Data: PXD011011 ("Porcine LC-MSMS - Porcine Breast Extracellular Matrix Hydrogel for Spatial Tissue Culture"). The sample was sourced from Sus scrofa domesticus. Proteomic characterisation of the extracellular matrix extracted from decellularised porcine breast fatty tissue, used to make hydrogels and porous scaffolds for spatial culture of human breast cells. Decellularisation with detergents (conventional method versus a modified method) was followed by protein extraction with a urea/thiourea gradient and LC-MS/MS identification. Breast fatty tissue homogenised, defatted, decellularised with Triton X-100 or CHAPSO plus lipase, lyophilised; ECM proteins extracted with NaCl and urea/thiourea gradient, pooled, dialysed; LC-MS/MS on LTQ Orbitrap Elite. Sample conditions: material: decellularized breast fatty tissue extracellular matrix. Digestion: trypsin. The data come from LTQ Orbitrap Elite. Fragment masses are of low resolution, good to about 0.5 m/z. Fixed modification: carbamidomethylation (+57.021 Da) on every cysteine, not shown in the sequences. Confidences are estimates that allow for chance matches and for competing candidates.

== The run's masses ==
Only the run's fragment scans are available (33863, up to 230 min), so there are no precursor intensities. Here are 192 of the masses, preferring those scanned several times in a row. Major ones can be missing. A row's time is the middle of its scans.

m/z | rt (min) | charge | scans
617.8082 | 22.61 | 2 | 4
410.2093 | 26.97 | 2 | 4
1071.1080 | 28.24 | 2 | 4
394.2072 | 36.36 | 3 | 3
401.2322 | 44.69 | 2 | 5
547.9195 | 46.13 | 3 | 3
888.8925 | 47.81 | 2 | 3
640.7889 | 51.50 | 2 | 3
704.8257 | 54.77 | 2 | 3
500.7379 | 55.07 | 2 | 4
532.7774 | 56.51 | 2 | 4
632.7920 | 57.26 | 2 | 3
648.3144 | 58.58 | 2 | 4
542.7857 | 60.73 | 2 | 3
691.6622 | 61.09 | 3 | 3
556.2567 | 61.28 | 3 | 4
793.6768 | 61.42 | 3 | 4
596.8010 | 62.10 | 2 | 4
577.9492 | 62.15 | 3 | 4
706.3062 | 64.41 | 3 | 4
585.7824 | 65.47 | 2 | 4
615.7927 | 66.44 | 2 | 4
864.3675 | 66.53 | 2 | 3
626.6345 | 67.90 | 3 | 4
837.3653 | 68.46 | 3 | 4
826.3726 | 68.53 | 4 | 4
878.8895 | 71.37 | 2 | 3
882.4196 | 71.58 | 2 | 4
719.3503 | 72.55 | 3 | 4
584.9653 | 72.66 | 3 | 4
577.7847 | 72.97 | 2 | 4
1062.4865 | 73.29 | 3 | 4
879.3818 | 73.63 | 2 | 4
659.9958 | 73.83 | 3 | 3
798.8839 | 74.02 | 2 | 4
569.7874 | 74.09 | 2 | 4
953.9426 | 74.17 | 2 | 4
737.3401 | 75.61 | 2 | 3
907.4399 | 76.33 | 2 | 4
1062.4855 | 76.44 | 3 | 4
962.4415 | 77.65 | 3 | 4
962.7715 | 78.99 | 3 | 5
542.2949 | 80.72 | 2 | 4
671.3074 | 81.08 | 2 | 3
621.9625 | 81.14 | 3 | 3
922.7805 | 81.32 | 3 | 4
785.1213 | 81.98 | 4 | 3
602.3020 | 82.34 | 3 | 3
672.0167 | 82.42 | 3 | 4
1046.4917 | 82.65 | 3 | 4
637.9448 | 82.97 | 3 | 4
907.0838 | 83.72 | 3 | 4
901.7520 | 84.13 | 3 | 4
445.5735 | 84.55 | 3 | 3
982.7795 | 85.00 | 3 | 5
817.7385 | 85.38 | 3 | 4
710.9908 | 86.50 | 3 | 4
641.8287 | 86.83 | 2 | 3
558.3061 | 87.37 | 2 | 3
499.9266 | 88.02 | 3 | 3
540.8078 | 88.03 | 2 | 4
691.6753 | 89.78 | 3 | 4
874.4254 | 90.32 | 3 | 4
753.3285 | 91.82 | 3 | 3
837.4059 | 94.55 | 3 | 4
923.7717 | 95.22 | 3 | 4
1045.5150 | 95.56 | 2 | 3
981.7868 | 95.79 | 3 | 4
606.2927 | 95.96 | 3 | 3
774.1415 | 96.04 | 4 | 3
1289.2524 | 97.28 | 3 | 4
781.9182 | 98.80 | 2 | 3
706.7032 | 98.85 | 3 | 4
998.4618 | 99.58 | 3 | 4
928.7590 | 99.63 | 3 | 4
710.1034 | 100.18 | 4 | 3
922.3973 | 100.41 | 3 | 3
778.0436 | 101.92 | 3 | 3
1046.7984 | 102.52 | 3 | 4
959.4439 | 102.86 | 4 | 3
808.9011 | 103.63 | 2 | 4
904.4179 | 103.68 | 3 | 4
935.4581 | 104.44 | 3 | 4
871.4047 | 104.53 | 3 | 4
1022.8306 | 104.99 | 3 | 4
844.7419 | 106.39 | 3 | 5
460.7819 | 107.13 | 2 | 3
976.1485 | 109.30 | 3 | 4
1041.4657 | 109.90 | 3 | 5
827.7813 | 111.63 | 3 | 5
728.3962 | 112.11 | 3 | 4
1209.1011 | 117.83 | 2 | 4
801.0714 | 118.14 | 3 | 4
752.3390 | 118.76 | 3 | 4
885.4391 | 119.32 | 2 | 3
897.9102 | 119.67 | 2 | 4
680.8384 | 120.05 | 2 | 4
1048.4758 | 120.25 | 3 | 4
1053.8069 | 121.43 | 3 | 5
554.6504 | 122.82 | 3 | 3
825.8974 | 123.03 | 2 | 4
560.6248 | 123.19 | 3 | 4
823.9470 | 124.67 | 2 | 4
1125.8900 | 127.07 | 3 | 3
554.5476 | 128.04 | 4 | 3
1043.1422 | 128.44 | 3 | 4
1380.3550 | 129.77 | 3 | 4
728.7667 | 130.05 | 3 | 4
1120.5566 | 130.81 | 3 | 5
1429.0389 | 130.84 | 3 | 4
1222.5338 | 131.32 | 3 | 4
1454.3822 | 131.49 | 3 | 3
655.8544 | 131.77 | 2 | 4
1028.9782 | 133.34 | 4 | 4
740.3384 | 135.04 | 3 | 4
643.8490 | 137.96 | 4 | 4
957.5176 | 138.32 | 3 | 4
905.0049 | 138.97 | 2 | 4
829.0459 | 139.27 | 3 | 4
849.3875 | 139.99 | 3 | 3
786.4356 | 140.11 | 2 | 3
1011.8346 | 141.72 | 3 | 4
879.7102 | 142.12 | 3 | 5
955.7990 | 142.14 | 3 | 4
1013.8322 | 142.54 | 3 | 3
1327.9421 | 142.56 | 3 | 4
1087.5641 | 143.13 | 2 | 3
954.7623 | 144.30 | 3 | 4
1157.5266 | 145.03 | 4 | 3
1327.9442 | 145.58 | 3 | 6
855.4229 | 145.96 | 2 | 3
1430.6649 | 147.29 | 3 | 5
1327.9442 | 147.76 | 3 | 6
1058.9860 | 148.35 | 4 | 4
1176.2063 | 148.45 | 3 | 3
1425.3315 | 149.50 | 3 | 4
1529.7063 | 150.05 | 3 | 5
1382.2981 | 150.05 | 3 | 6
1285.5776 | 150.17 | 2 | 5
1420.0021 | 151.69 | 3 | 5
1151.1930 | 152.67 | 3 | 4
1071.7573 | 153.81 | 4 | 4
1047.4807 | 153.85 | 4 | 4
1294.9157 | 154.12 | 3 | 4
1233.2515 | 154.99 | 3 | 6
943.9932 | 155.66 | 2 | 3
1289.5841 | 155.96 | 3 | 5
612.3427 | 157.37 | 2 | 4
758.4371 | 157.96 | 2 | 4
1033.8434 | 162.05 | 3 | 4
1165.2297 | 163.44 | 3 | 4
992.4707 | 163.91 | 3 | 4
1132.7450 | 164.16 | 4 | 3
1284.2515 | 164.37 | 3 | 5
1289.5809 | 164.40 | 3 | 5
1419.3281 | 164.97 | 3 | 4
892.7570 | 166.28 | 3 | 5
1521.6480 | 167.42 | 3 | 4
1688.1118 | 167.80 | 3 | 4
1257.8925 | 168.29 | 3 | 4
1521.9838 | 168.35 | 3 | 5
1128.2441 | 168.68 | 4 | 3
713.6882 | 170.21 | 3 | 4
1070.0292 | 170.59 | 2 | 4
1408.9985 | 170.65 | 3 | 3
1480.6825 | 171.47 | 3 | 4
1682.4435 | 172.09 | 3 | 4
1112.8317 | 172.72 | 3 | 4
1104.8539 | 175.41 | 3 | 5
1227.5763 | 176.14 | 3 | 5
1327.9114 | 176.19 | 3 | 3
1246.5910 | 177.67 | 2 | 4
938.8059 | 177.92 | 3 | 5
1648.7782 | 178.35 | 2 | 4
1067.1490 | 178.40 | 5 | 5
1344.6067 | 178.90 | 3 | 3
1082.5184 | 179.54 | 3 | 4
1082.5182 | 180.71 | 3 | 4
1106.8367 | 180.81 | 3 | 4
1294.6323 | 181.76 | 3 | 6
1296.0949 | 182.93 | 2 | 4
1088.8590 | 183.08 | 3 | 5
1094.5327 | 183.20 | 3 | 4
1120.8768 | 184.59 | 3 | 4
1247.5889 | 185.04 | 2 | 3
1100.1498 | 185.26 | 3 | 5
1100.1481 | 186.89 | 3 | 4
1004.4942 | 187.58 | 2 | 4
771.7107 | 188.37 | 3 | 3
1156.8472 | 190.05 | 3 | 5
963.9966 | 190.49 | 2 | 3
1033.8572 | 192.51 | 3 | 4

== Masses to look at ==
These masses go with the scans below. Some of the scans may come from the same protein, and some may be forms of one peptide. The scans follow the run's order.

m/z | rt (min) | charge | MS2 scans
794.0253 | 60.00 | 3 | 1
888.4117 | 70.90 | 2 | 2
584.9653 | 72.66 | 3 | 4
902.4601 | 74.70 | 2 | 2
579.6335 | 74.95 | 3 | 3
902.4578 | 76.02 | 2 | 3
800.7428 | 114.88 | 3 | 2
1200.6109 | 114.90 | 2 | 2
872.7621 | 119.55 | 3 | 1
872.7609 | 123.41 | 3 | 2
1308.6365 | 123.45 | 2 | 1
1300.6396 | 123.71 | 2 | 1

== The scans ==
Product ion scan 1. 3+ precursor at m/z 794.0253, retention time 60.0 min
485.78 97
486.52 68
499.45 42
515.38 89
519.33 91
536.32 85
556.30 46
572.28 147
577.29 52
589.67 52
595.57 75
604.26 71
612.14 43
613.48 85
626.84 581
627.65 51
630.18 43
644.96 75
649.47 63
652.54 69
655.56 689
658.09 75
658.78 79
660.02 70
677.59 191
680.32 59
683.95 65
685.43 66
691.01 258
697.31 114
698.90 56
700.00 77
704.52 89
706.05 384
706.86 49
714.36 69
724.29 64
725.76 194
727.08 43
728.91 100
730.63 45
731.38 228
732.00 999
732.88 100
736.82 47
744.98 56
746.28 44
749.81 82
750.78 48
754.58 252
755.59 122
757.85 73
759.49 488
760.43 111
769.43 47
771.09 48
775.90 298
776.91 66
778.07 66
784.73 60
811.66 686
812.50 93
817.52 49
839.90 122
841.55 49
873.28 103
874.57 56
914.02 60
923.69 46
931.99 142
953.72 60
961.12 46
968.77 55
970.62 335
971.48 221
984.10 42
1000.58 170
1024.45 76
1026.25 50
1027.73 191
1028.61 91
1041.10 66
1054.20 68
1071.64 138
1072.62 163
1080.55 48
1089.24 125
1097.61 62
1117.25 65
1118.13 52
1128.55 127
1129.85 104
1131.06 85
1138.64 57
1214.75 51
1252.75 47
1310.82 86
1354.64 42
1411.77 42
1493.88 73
Fragment ions:
mz,ion
485.78,y10^2
519.33,y5
536.32,b12^2
613.48,b14^2 or b7-NH3
626.84,y13^2
655.56,y14^2
677.59,b15^2
685.43,y7-H2O
691.01,y15^2
706.05,b16^2
754.58,b17^2
759.49,b8
811.66,y18^2
968.77,y21^2
970.62,y10
971.48,y10 13C
1000.58,b11
1027.73,y11
1028.61,y11 13C
1054.20,y23^2
1071.64,b12
1089.24,b24^2
1097.61,y24^2
1128.55,b13
1138.64,y12-NH3
1252.75,y13
Candidate: GESGNKGEP(ox)GAAGPQGPP(ox)GPSGEEGK
Estimated probability: 70%
Also possible: another sequence or form, probability 30%
Protein: Alpha2 chain of type I collagen (COL1A2, A0A1S7J1Y9), if the peptide is right

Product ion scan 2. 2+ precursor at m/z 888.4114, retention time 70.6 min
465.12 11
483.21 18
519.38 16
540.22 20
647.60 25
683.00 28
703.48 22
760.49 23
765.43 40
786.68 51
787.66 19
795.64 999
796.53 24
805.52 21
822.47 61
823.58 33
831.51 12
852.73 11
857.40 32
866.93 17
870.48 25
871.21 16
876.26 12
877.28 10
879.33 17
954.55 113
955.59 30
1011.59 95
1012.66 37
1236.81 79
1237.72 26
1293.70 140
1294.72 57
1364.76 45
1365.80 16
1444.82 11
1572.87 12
Fragment ions:
mz,ion
519.38,y5
647.60,y14^2
683.00,y15^2
703.48,y7
760.49,y8
765.43,b9
786.68,y18-H2O^2
795.64,y18^2
805.52,b10-NH3
822.47,b10
823.58,b10 13C
857.40,y9
954.55,y10
955.59,y10 13C
1011.59,y11
1012.66,y11 13C
1236.81,y13
1237.72,y13 13C
1293.70,y14
1294.72,y14 13C
1364.76,y15
1365.80,y15 13C
Candidate: GEPGAAGPQGPPGPSGEEGK
Estimated probability: 99%
Protein: Alpha2 chain of type I collagen (COL1A2, A0A1S7J1Y9)

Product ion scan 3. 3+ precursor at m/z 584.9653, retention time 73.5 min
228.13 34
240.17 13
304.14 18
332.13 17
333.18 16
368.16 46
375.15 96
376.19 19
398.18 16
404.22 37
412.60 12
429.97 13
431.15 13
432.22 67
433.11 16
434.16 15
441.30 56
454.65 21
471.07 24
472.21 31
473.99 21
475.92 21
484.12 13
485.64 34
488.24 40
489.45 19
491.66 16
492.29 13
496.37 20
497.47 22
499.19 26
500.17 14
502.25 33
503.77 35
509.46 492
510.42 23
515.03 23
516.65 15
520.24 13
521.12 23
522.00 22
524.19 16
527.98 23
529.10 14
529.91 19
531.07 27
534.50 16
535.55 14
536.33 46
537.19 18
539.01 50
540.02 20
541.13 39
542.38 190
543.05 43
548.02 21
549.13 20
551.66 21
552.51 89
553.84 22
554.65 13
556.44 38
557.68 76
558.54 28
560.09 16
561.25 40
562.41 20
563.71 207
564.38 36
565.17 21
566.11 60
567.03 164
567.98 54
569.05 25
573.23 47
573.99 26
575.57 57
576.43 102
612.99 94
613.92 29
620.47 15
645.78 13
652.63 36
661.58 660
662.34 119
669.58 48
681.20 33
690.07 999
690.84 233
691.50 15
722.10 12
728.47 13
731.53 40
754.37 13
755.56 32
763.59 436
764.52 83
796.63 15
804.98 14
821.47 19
Fragment ions: no assignments
Candidate: unknown

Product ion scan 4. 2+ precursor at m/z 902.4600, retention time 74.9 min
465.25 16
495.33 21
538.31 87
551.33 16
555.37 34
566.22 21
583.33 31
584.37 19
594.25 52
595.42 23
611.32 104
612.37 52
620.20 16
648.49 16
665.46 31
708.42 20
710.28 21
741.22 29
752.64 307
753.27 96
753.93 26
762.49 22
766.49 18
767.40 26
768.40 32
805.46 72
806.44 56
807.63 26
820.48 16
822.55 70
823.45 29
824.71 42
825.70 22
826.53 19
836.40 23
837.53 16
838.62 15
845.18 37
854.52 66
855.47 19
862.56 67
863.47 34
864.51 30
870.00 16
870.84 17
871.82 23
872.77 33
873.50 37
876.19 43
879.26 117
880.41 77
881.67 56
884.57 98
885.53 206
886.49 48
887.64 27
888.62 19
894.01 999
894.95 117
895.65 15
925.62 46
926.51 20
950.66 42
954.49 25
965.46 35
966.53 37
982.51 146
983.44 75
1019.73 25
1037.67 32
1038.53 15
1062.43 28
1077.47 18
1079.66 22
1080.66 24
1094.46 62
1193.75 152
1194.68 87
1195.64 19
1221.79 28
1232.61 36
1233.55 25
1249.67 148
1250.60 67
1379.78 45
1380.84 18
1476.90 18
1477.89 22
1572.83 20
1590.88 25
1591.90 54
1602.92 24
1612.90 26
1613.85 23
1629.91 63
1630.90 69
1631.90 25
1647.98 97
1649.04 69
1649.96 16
Fragment ions: no assignments
Candidate: none found

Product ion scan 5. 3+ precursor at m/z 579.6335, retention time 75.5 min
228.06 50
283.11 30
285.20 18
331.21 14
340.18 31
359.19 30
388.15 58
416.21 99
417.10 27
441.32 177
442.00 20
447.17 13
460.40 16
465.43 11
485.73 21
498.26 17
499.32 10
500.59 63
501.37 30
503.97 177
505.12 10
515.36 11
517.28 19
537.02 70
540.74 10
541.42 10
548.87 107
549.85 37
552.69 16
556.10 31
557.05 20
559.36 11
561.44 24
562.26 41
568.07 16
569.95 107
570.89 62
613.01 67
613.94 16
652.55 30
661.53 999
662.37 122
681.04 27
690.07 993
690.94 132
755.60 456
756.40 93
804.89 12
Fragment ions:
mz,ion
228.06,b3
359.19,b4
388.15,a5
416.21,b5
417.10,b5 13C
441.32,y14^3
503.97,y16^3
613.01,y13^2
661.53,y14^2
690.07,y15^2
755.60,y16^2
Candidate: AGVMGPP(ox)GSRGPTGPAGVR
Estimated probability: 65%
Also possible: another sequence or form, probability 35%
Protein: Alpha2 chain of type I collagen (COL1A2, A0A1S7J1Y9), if the peptide is right

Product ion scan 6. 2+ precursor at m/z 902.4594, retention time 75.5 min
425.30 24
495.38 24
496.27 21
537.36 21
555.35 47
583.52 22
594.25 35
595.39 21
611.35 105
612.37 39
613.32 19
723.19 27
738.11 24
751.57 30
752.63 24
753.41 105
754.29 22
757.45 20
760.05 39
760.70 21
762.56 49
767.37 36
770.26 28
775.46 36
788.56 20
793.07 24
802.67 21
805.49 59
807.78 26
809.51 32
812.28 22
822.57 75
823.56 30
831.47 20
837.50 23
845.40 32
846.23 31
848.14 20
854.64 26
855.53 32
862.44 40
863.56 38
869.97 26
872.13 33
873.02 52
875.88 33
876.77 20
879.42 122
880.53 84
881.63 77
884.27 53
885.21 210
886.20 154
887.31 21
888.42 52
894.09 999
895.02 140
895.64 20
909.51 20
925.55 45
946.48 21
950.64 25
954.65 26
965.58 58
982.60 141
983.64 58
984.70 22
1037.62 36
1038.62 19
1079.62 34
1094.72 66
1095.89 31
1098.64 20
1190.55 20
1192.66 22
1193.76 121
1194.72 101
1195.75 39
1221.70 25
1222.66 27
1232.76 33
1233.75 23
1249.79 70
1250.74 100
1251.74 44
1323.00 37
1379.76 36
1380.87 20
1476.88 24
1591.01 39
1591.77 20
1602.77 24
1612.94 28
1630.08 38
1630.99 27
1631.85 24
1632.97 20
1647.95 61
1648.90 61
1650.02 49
Fragment ions:
mz,ion
425.30,b4
555.35,y5
611.35,b6
805.49,y8-NH3
822.57,y8
823.56,y8 13C
837.50,b9-NH3
854.64,b9
879.42,y9
880.53,y9 13C
925.55,b10
950.64,y10
965.58,b11-NH3
982.60,b11
983.64,b11 13C
1037.62,y11
1038.62,y11 13C
1079.62,b12
1094.72,y12
1095.89,y12 13C
1192.66,b13
1193.76,y13
1194.72,y13 13C
1221.70,a14
1232.76,b14-NH3
1233.75,b14-NH3 13C
1249.79,b14
1379.76,y15
1380.87,y15 13C
1476.88,y16-NH3
1612.94,b18-NH3
1647.95,y18
1648.90,y18 13C
Candidate: RGPNGEVGSAGPP(ox)GPP(ox)GLR
Estimated probability: 70%
Also possible: another sequence or form, probability 30%
Protein: Alpha2 chain of type I collagen (COL1A2, A0A1S7J1Y9), if the peptide is right

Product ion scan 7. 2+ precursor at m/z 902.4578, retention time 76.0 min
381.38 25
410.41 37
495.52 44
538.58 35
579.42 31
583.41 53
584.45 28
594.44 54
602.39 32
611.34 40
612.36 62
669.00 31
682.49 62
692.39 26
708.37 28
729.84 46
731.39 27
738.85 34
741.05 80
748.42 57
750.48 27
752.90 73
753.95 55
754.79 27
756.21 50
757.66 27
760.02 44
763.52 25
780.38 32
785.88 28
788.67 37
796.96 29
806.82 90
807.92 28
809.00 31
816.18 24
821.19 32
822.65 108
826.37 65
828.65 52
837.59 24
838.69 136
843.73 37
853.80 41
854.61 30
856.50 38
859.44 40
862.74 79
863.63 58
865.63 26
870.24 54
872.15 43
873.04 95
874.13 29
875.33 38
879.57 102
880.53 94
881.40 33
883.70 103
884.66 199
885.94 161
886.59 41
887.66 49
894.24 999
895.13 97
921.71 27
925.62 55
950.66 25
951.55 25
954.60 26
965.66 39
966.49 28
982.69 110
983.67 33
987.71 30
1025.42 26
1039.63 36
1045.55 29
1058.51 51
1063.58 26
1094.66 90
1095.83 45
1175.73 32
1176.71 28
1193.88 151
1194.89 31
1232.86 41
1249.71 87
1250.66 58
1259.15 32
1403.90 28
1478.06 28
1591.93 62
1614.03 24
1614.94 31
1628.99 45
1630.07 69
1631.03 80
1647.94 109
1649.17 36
Fragment ions:
mz,ion
583.41,a6
611.34,b6
612.36,y6
682.49,a7
692.39,b7-H2O
750.48,b8-NH3
822.65,y8
837.59,b9-NH3
879.57,y9
925.62,b10
950.66,y10
982.69,b11
983.67,b11 13C
1094.66,y12
1095.83,y12 13C
1193.88,y13
1194.89,y13 13C
1249.71,b14
1250.66,b14 13C
1647.94,y18
Candidate: RGPNGEVGSAGPP(ox)GPP(ox)GLR
Estimated probability: 65%
Also possible: another sequence or form, probability 35%
Protein: Alpha2 chain of type I collagen (COL1A2, A0A1S7J1Y9), if the peptide is right

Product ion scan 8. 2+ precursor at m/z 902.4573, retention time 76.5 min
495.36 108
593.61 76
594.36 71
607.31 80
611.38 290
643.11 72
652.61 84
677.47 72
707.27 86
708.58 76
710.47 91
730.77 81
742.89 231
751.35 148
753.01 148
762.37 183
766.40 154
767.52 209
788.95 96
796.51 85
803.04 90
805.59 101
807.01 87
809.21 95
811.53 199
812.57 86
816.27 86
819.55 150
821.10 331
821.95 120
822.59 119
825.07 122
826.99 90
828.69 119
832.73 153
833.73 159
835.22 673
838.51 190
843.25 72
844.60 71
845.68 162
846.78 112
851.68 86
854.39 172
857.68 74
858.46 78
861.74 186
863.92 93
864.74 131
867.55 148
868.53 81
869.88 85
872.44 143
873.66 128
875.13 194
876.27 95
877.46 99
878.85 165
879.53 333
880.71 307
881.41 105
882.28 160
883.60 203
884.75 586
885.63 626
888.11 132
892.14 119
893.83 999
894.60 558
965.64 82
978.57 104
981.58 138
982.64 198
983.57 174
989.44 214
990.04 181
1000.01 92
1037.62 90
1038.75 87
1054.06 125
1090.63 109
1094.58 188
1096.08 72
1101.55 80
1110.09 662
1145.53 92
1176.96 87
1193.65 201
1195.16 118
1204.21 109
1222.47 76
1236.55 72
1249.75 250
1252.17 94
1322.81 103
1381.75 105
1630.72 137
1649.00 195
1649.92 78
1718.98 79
Fragment ions:
mz,ion
611.38,b6
708.58,y7-NH3
710.47,b7
767.52,b8
805.59,y8-NH3
822.59,y8
854.39,b9
879.53,y9
893.83,precursor-H2O^2
982.64,b11
1037.62,y11
1094.58,y12
1193.65,y13
1249.75,b14
1322.81,y14
Candidate: RGPNGEVGSAGPP(ox)GPP(ox)GLR
Estimated probability: 65%
Also possible: another sequence or form, probability 35%
Protein: Alpha2 chain of type I collagen (COL1A2, A0A1S7J1Y9), if the peptide is right

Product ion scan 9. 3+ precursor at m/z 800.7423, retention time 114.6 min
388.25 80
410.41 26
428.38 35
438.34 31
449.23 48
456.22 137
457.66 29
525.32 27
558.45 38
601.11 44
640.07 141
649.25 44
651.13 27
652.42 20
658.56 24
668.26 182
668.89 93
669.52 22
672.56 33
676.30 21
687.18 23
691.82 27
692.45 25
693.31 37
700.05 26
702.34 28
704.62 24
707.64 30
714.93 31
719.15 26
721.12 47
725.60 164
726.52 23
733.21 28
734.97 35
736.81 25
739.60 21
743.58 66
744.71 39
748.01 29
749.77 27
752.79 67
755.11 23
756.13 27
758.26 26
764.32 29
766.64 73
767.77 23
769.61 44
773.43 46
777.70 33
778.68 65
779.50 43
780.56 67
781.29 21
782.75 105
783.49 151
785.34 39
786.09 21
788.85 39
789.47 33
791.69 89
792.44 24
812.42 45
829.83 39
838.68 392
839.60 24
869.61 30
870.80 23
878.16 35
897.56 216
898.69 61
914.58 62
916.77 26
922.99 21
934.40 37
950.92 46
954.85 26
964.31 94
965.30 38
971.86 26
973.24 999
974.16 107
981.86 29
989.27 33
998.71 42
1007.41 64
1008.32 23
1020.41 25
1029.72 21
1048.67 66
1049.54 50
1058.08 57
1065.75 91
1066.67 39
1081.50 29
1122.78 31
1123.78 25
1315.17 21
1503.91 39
Fragment ions:
mz,ion
388.25,y4
456.22,b5
558.45,y6
640.07,y14^2
668.26,y15^2
672.56,y7
725.60,b8 or y8-H2O
783.49,y9-NH3
812.42,b9
838.68,y19^2
869.61,b10
897.56,y10
898.69,y10 13C
964.31,y22-H2O^2
973.24,y22^2
1065.75,b12
1066.67,b12 13C
1122.78,b13
1123.78,b13 13C
1503.91,b17
Candidate: GEVGLP(ox)GVSGPVGPP(ox)GNPGANGLP(ox)GAK
Estimated probability: 65%
Also possible: another sequence or form, probability 35%
Protein: Alpha2 chain of type I collagen (COL1A2, A0A1S7J1Y9), if the peptide is right

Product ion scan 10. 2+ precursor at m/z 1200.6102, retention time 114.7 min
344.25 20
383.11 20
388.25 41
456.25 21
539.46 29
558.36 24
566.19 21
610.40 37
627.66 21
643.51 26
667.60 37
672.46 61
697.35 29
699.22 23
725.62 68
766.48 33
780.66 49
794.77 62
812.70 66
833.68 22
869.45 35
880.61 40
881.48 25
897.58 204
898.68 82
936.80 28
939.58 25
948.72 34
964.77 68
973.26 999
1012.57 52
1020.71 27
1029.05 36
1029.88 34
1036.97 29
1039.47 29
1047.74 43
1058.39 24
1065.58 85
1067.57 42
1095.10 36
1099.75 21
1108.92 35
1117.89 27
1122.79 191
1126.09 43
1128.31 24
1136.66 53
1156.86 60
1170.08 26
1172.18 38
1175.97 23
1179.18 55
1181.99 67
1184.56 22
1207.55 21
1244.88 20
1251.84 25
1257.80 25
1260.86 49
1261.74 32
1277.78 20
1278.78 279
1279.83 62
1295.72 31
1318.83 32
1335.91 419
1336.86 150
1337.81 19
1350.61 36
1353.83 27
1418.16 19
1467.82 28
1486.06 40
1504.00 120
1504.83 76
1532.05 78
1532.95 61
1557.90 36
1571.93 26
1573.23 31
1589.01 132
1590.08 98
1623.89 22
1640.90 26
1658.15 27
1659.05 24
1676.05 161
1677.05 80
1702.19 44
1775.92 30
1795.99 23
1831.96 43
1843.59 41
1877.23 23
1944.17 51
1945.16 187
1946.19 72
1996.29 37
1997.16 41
Fragment ions:
mz,ion
672.46,y7
812.70,b9
880.61,y10-NH3
881.48,y10-NH3 13C
897.58,y10
898.68,y10 13C
948.72,b11-H2O
973.26,y22^2
1047.74,b12-H2O
1065.58,b12
1122.79,b13
1278.78,y14
1279.83,y14 13C
1318.83,y15-NH3
1335.91,y15
1336.86,y15 13C
1486.06,b17-H2O
1504.00,b17
1504.83,b17 13C
1532.05,y17
1532.95,y17 13C
1571.93,y18-NH3
1589.01,y18
1590.08,y18 13C
1640.90,b19-NH3
1676.05,y19
1677.05,y19 13C
1945.16,y22
1946.19,y22 13C
1996.29,b23-NH3
1997.16,b23-NH3 13C
Candidate: GEVGLP(ox)GVSGPVGPP(ox)GNPGANGLP(ox)GAK
Estimated probability: 75%
Also possible: another sequence or form, probability 25%
Protein: Alpha2 chain of type I collagen (COL1A2, A0A1S7J1Y9), if the peptide is right

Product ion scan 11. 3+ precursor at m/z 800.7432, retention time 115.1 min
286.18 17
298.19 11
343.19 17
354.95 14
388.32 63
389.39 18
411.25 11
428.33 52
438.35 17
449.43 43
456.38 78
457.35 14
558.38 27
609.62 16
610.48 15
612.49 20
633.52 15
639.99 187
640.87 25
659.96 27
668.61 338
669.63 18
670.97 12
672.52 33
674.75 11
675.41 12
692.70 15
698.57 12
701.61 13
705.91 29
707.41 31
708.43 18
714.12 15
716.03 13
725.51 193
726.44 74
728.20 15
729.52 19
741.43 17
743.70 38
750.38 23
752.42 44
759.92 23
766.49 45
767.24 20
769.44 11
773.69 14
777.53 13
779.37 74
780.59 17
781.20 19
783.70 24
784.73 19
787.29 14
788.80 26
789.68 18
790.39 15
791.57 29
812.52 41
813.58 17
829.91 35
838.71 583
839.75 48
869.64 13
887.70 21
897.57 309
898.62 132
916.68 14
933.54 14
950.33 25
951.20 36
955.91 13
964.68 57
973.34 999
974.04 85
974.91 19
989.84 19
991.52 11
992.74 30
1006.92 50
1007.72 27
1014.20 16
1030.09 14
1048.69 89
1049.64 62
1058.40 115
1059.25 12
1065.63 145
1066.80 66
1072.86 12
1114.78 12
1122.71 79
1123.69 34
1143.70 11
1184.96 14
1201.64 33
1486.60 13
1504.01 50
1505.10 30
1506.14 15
Fragment ions:
mz,ion
388.32,y4
389.39,y4 13C
428.33,a5
449.43,y10^2
456.38,b5
457.35,b5 13C
558.38,y6
639.99,y14^2
668.61,y15^2
672.52,y7
707.41,b8-H2O
708.43,b8-H2O 13C
725.51,b8
726.44,b8 13C
752.42,b17^2
766.49,y17^2
812.52,b9
813.58,b9 13C
838.71,y19^2
897.57,y10
898.62,y10 13C
973.34,y22^2
1048.69,b12-NH3
1049.64,b12-NH3 13C
1058.40,y24^2
1065.63,b12
1066.80,b12 13C
1122.71,b13
1123.69,b13 13C
Candidate: GEVGLP(ox)GVSGPVGPP(ox)GNPGANGLP(ox)GAK
Estimated probability: 70%
Also possible: another sequence or form, probability 30%
Protein: Alpha2 chain of type I collagen (COL1A2, A0A1S7J1Y9), if the peptide is right

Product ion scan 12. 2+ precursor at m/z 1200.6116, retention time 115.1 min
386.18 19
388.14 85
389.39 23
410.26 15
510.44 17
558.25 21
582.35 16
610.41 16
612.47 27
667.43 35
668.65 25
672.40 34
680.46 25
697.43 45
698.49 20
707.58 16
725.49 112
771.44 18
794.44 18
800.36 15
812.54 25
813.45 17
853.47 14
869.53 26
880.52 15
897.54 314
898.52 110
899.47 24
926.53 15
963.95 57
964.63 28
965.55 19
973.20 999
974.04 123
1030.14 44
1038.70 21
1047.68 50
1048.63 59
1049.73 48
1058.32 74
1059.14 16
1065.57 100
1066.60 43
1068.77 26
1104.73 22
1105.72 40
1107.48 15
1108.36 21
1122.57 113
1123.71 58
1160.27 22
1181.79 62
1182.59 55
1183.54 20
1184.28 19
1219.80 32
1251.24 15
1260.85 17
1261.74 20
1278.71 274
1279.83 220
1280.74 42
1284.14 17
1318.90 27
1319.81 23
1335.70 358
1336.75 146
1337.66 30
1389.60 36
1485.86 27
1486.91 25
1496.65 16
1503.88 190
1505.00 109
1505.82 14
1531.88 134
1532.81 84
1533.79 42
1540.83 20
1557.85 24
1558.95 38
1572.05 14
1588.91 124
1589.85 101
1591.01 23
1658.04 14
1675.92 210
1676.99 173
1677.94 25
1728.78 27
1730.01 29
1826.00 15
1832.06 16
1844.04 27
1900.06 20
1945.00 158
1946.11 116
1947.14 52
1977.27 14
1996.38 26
Fragment ions:
mz,ion
388.14,y4
558.25,y6
672.40,y7
697.43,a8
725.49,b8
794.44,b9-H2O
812.54,b9
869.53,b10
897.54,y10
898.52,y10 13C
973.20,y22^2
1047.68,b12-H2O
1048.63,b12-NH3
1049.73,b12-NH3 13C
1058.32,y24^2
1065.57,b12
1066.60,b12 13C
1068.77,y12
1104.73,b13-H2O
1122.57,b13
1123.71,b13 13C
1181.79,y13
1182.59,y13 13C
1219.80,b14
1278.71,y14
1279.83,y14 13C
1335.70,y15
1336.75,y15 13C
1485.86,b17-H2O
1503.88,b17
1505.00,b17 13C
1531.88,y17
1532.81,y17 13C
1588.91,y18
1589.85,y18 13C
1675.92,y19
1676.99,y19 13C
1728.78,b20
1900.06,b22
1945.00,y22
1946.11,y22 13C
Candidate: GEVGLP(ox)GVSGPVGPP(ox)GNPGANGLP(ox)GAK
Estimated probability: 75%
Also possible: another sequence or form, probability 25%
Protein: Alpha2 chain of type I collagen (COL1A2, A0A1S7J1Y9), if the peptide is right

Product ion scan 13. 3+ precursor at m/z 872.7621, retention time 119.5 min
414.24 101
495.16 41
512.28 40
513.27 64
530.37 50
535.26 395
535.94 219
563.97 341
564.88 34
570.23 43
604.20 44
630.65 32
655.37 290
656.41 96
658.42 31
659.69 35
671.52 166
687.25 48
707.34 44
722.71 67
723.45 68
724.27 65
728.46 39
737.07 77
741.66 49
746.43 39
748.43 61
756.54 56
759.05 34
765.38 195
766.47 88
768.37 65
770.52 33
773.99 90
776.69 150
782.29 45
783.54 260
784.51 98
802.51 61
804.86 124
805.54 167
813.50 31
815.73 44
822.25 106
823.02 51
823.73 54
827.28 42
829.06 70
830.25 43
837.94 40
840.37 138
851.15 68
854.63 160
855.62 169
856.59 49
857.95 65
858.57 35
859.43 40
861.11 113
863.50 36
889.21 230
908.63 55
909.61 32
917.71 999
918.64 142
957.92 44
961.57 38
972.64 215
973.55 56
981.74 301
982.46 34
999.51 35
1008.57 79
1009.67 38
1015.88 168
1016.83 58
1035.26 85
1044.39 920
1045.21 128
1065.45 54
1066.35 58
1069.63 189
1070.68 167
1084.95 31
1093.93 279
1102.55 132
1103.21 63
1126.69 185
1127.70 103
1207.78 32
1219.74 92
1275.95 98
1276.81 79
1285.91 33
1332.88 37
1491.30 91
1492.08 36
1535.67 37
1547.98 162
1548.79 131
Fragment ions:
mz,ion
414.24,y4 or b5-NH3
513.27,b6-NH3
530.37,b6
535.26,y11^2
563.97,y12^2
655.37,y7
656.41,y7 13C
671.52,y15^2
765.38,b9-H2O or b19-H2O^2
776.69,y17^2
783.54,b9
784.51,b9 13C
802.51,y8
804.86,y18^2
840.37,b10 or y19^2
859.43,y9
889.21,y20^2
917.71,y21^2
972.64,y10
973.55,y10 13C
981.74,b23^2
1008.57,b12
1009.67,b12 13C
1015.88,y23^2
1035.26,y24-H2O^2
1044.39,y24^2
1069.63,y11
1093.93,y25^2
1126.69,y12
1127.70,y12 13C
1275.95,b15
1276.81,b15 13C
1332.88,b16
1547.98,b19
1548.79,b19 13C
Candidate: GNDGSVGPVGPAGPIGSAGPP(ox)GFP(ox)GAP(ox)GPK
Estimated probability: 70%
Also possible: another sequence or form, probability 30%
Protein: Alpha2 chain of type I collagen (COL1A2, A0A1S7J1Y9), if the peptide is right

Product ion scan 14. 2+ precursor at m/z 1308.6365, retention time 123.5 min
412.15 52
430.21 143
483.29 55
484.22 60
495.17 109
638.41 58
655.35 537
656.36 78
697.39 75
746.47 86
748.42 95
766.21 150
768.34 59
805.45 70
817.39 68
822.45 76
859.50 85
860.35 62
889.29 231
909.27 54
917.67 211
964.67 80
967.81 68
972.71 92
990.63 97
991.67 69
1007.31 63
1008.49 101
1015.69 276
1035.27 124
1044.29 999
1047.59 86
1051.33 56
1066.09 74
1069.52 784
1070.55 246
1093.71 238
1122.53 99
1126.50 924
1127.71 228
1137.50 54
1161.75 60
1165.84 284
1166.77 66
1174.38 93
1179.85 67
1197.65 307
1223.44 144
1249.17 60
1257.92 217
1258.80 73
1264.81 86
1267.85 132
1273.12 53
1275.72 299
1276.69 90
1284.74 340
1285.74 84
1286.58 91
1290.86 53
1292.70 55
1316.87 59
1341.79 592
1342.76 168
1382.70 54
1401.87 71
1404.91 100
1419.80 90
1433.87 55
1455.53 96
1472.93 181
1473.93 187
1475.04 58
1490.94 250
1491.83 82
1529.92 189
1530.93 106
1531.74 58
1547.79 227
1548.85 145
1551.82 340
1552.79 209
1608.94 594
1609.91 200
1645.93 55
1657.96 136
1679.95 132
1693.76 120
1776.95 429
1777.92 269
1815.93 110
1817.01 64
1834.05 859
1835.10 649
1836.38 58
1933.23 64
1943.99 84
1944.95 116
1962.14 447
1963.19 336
Fragment ions:
mz,ion
412.15,y4-H2O
430.21,y4
483.29,y5-H2O
484.22,y5-NH3
638.41,y7-NH3
655.35,y7
766.21,b9-NH3
822.45,b10-H2O
859.50,y9
889.29,y20^2
917.67,y21^2
972.71,y10
990.63,b12-H2O
1008.49,b12
1015.69,y23^2
1035.27,y24-H2O^2
1044.29,y24^2
1047.59,b13-H2O
1069.52,y11
1070.55,y11 13C
1093.71,y25^2
1126.50,y12
1165.84,y27^2
1197.65,y13
1223.44,y28^2
1275.72,b15
1276.69,b15 13C
1284.74,y14
1285.74,y14 13C
1341.79,y15
1342.76,y15 13C
1401.87,b17-H2O
1419.80,b17
1472.93,b18-H2O
1490.94,b18
1491.83,b18 13C
1529.92,b19-H2O
1530.93,b19-H2O 13C
1547.79,b19
1548.85,b19 13C
1551.82,y17
1552.79,y17 13C
1608.94,y18
1609.91,y18 13C
1679.95,y19
1776.95,y20
1777.92,y20 13C
1815.93,y21-H2O
1834.05,y21
1835.10,y21 13C
1933.23,y22
1943.99,b23-H2O
1944.95,b23-NH3
1962.14,b23
1963.19,b23 13C
Candidate: GNDGSVGPVGPAGPIGSAGPP(ox)GFPGAP(ox)GP(ox)K
Estimated probability: 45%
Also possible: GNDGSVGPVGPAGPIGSAGPP(ox)GFP(ox)GAP(ox)GPK, probability 20%; another sequence or form, probability 35%
Protein: Alpha2 chain of type I collagen (COL1A2, A0A1S7J1Y9), if the peptide is right

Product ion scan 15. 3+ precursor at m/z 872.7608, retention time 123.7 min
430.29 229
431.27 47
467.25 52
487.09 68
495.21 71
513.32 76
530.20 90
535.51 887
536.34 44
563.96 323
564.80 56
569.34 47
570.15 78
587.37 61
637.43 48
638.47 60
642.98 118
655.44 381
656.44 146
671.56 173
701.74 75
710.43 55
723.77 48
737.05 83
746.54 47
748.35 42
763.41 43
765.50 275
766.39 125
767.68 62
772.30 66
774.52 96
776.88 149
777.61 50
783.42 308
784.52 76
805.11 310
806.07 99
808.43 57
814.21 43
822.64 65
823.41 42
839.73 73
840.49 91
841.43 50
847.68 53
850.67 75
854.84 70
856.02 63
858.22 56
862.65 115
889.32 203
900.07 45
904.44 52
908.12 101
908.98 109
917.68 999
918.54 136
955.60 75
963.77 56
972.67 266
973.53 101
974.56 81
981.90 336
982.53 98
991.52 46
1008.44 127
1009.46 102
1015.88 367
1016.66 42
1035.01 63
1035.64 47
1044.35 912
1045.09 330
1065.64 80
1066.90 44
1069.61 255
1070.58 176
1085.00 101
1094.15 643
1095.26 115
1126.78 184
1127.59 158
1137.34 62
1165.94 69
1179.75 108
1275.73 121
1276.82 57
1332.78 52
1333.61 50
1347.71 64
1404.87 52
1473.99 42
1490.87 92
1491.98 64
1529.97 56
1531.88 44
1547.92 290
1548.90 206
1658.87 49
Fragment ions:
mz,ion
430.29,y4
513.32,b6-NH3
530.20,b6
535.51,y11^2
563.96,y12^2
569.34,b7-H2O
587.37,b7
637.43,y7-H2O
642.98,y14^2
655.44,y7
656.44,y7 13C
671.56,y15^2
710.43,b17^2
737.05,b18-H2O^2
765.50,b19-H2O^2 or b9-H2O
774.52,b19^2
776.88,y17^2
783.42,b9
805.11,y18^2
840.49,b10 or y19^2
889.32,y20^2
908.12,b22^2
917.68,y21^2
972.67,y10 or b23-H2O^2
981.90,b23^2
991.52,b12-NH3
1008.44,b12
1009.46,b12 13C
1015.88,y23^2
1044.35,y24^2
1065.64,b13
1069.61,y11
1070.58,y11 13C
1126.78,y12
1127.59,y12 13C
1137.34,y26^2
1275.73,b15
1276.82,b15 13C
1332.78,b16
1333.61,b16 13C
1490.87,b18
1491.98,b18 13C
1547.92,b19
1548.90,b19 13C
Candidate: GNDGSVGPVGPAGPIGSAGPP(ox)GFPGAP(ox)GP(ox)K
Estimated probability: 55%
Also possible: GNDGSVGPVGPAGPIGSAGPP(ox)GFP(ox)GAP(ox)GPK, probability 15%; another sequence or form, probability 30%
Protein: Alpha2 chain of type I collagen (COL1A2, A0A1S7J1Y9), if the peptide is right

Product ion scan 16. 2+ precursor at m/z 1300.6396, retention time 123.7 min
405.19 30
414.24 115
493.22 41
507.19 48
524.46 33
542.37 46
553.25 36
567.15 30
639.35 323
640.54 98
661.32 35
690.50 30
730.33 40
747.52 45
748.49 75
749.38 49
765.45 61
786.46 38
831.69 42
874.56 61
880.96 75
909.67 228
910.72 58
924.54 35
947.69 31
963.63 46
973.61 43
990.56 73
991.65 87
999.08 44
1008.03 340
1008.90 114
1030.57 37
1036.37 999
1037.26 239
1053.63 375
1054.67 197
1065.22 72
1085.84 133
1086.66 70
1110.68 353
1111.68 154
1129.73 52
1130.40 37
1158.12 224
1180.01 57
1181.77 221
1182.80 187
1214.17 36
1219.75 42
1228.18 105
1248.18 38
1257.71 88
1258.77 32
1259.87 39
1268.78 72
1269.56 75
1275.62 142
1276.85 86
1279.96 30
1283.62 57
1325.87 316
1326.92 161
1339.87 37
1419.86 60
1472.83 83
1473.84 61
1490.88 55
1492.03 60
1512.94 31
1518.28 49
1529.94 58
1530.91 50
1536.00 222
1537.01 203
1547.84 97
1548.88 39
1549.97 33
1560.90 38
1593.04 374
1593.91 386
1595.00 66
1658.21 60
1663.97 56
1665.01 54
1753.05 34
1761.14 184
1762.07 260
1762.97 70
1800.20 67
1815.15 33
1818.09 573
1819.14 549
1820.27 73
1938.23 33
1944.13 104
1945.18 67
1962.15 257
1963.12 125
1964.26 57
Fragment ions:
mz,ion
414.24,b5-NH3 or y4
524.46,y6-H2O
542.37,y6
639.35,y7
640.54,y7 13C
765.45,b9-H2O
786.46,y8
909.67,a11 or y21^2
990.56,b12-H2O
991.65,b12-NH3
1036.37,y24^2
1053.63,y11
1054.67,y11 13C
1085.84,y25^2
1110.68,y12
1111.68,y12 13C
1181.77,y13
1182.80,y13 13C
1257.71,b15-H2O
1268.78,y14
1275.62,b15
1325.87,y15
1326.92,y15 13C
1419.86,b17
1472.83,b18-H2O
1490.88,b18
1492.03,b18 13C
1529.94,b19-H2O
1536.00,y17
1537.01,y17 13C
1547.84,b19
1548.88,b19 13C
1593.04,y18
1593.91,y18 13C
1663.97,y19
1665.01,y19 13C
1761.14,y20
1800.20,y21-H2O
1815.15,b22
1818.09,y21
1819.14,y21 13C
1944.13,b23-H2O
1962.15,b23
1963.12,b23 13C
Candidate: GNDGSVGPVGPAGPIGSAGPP(ox)GFPGAP(ox)GPK
Estimated probability: 60%
Also possible: another sequence or form, probability 40%
Protein: Alpha2 chain of type I collagen (COL1A2, A0A1S7J1Y9), if the peptide is right

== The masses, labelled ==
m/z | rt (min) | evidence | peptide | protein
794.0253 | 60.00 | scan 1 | GESGNKGEP(ox)GAAGPQGPP(ox)GPSGEEGK (uncertain) | COL1A2, if the peptide is right
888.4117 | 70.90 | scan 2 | GEPGAAGPQGPPGPSGEEGK | COL1A2
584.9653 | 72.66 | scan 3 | not assigned | -
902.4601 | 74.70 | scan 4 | not assigned | -
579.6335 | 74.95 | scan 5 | AGVMGPP(ox)GSRGPTGPAGVR (uncertain) | COL1A2, if the peptide is right
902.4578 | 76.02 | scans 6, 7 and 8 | RGPNGEVGSAGPP(ox)GPP(ox)GLR (uncertain) | COL1A2, if the peptide is right
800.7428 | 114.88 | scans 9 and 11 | GEVGLP(ox)GVSGPVGPP(ox)GNPGANGLP(ox)GAK (uncertain) | COL1A2, if the peptide is right
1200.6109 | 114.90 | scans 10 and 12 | GEVGLP(ox)GVSGPVGPP(ox)GNPGANGLP(ox)GAK (uncertain) | COL1A2, if the peptide is right
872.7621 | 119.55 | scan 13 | GNDGSVGPVGPAGPIGSAGPP(ox)GFP(ox)GAP(ox)GPK (uncertain) | COL1A2, if the peptide is right
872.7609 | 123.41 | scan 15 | GNDGSVGPVGPAGPIGSAGPP(ox)GFPGAP(ox)GP(ox)K (uncertain) | COL1A2, if the peptide is right
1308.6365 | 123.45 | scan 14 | GNDGSVGPVGPAGPIGSAGPP(ox)GFPGAP(ox)GP(ox)K (only a guess) | COL1A2, if the peptide is right
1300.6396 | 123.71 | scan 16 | GNDGSVGPVGPAGPIGSAGPP(ox)GFPGAP(ox)GPK (uncertain) | COL1A2, if the peptide is right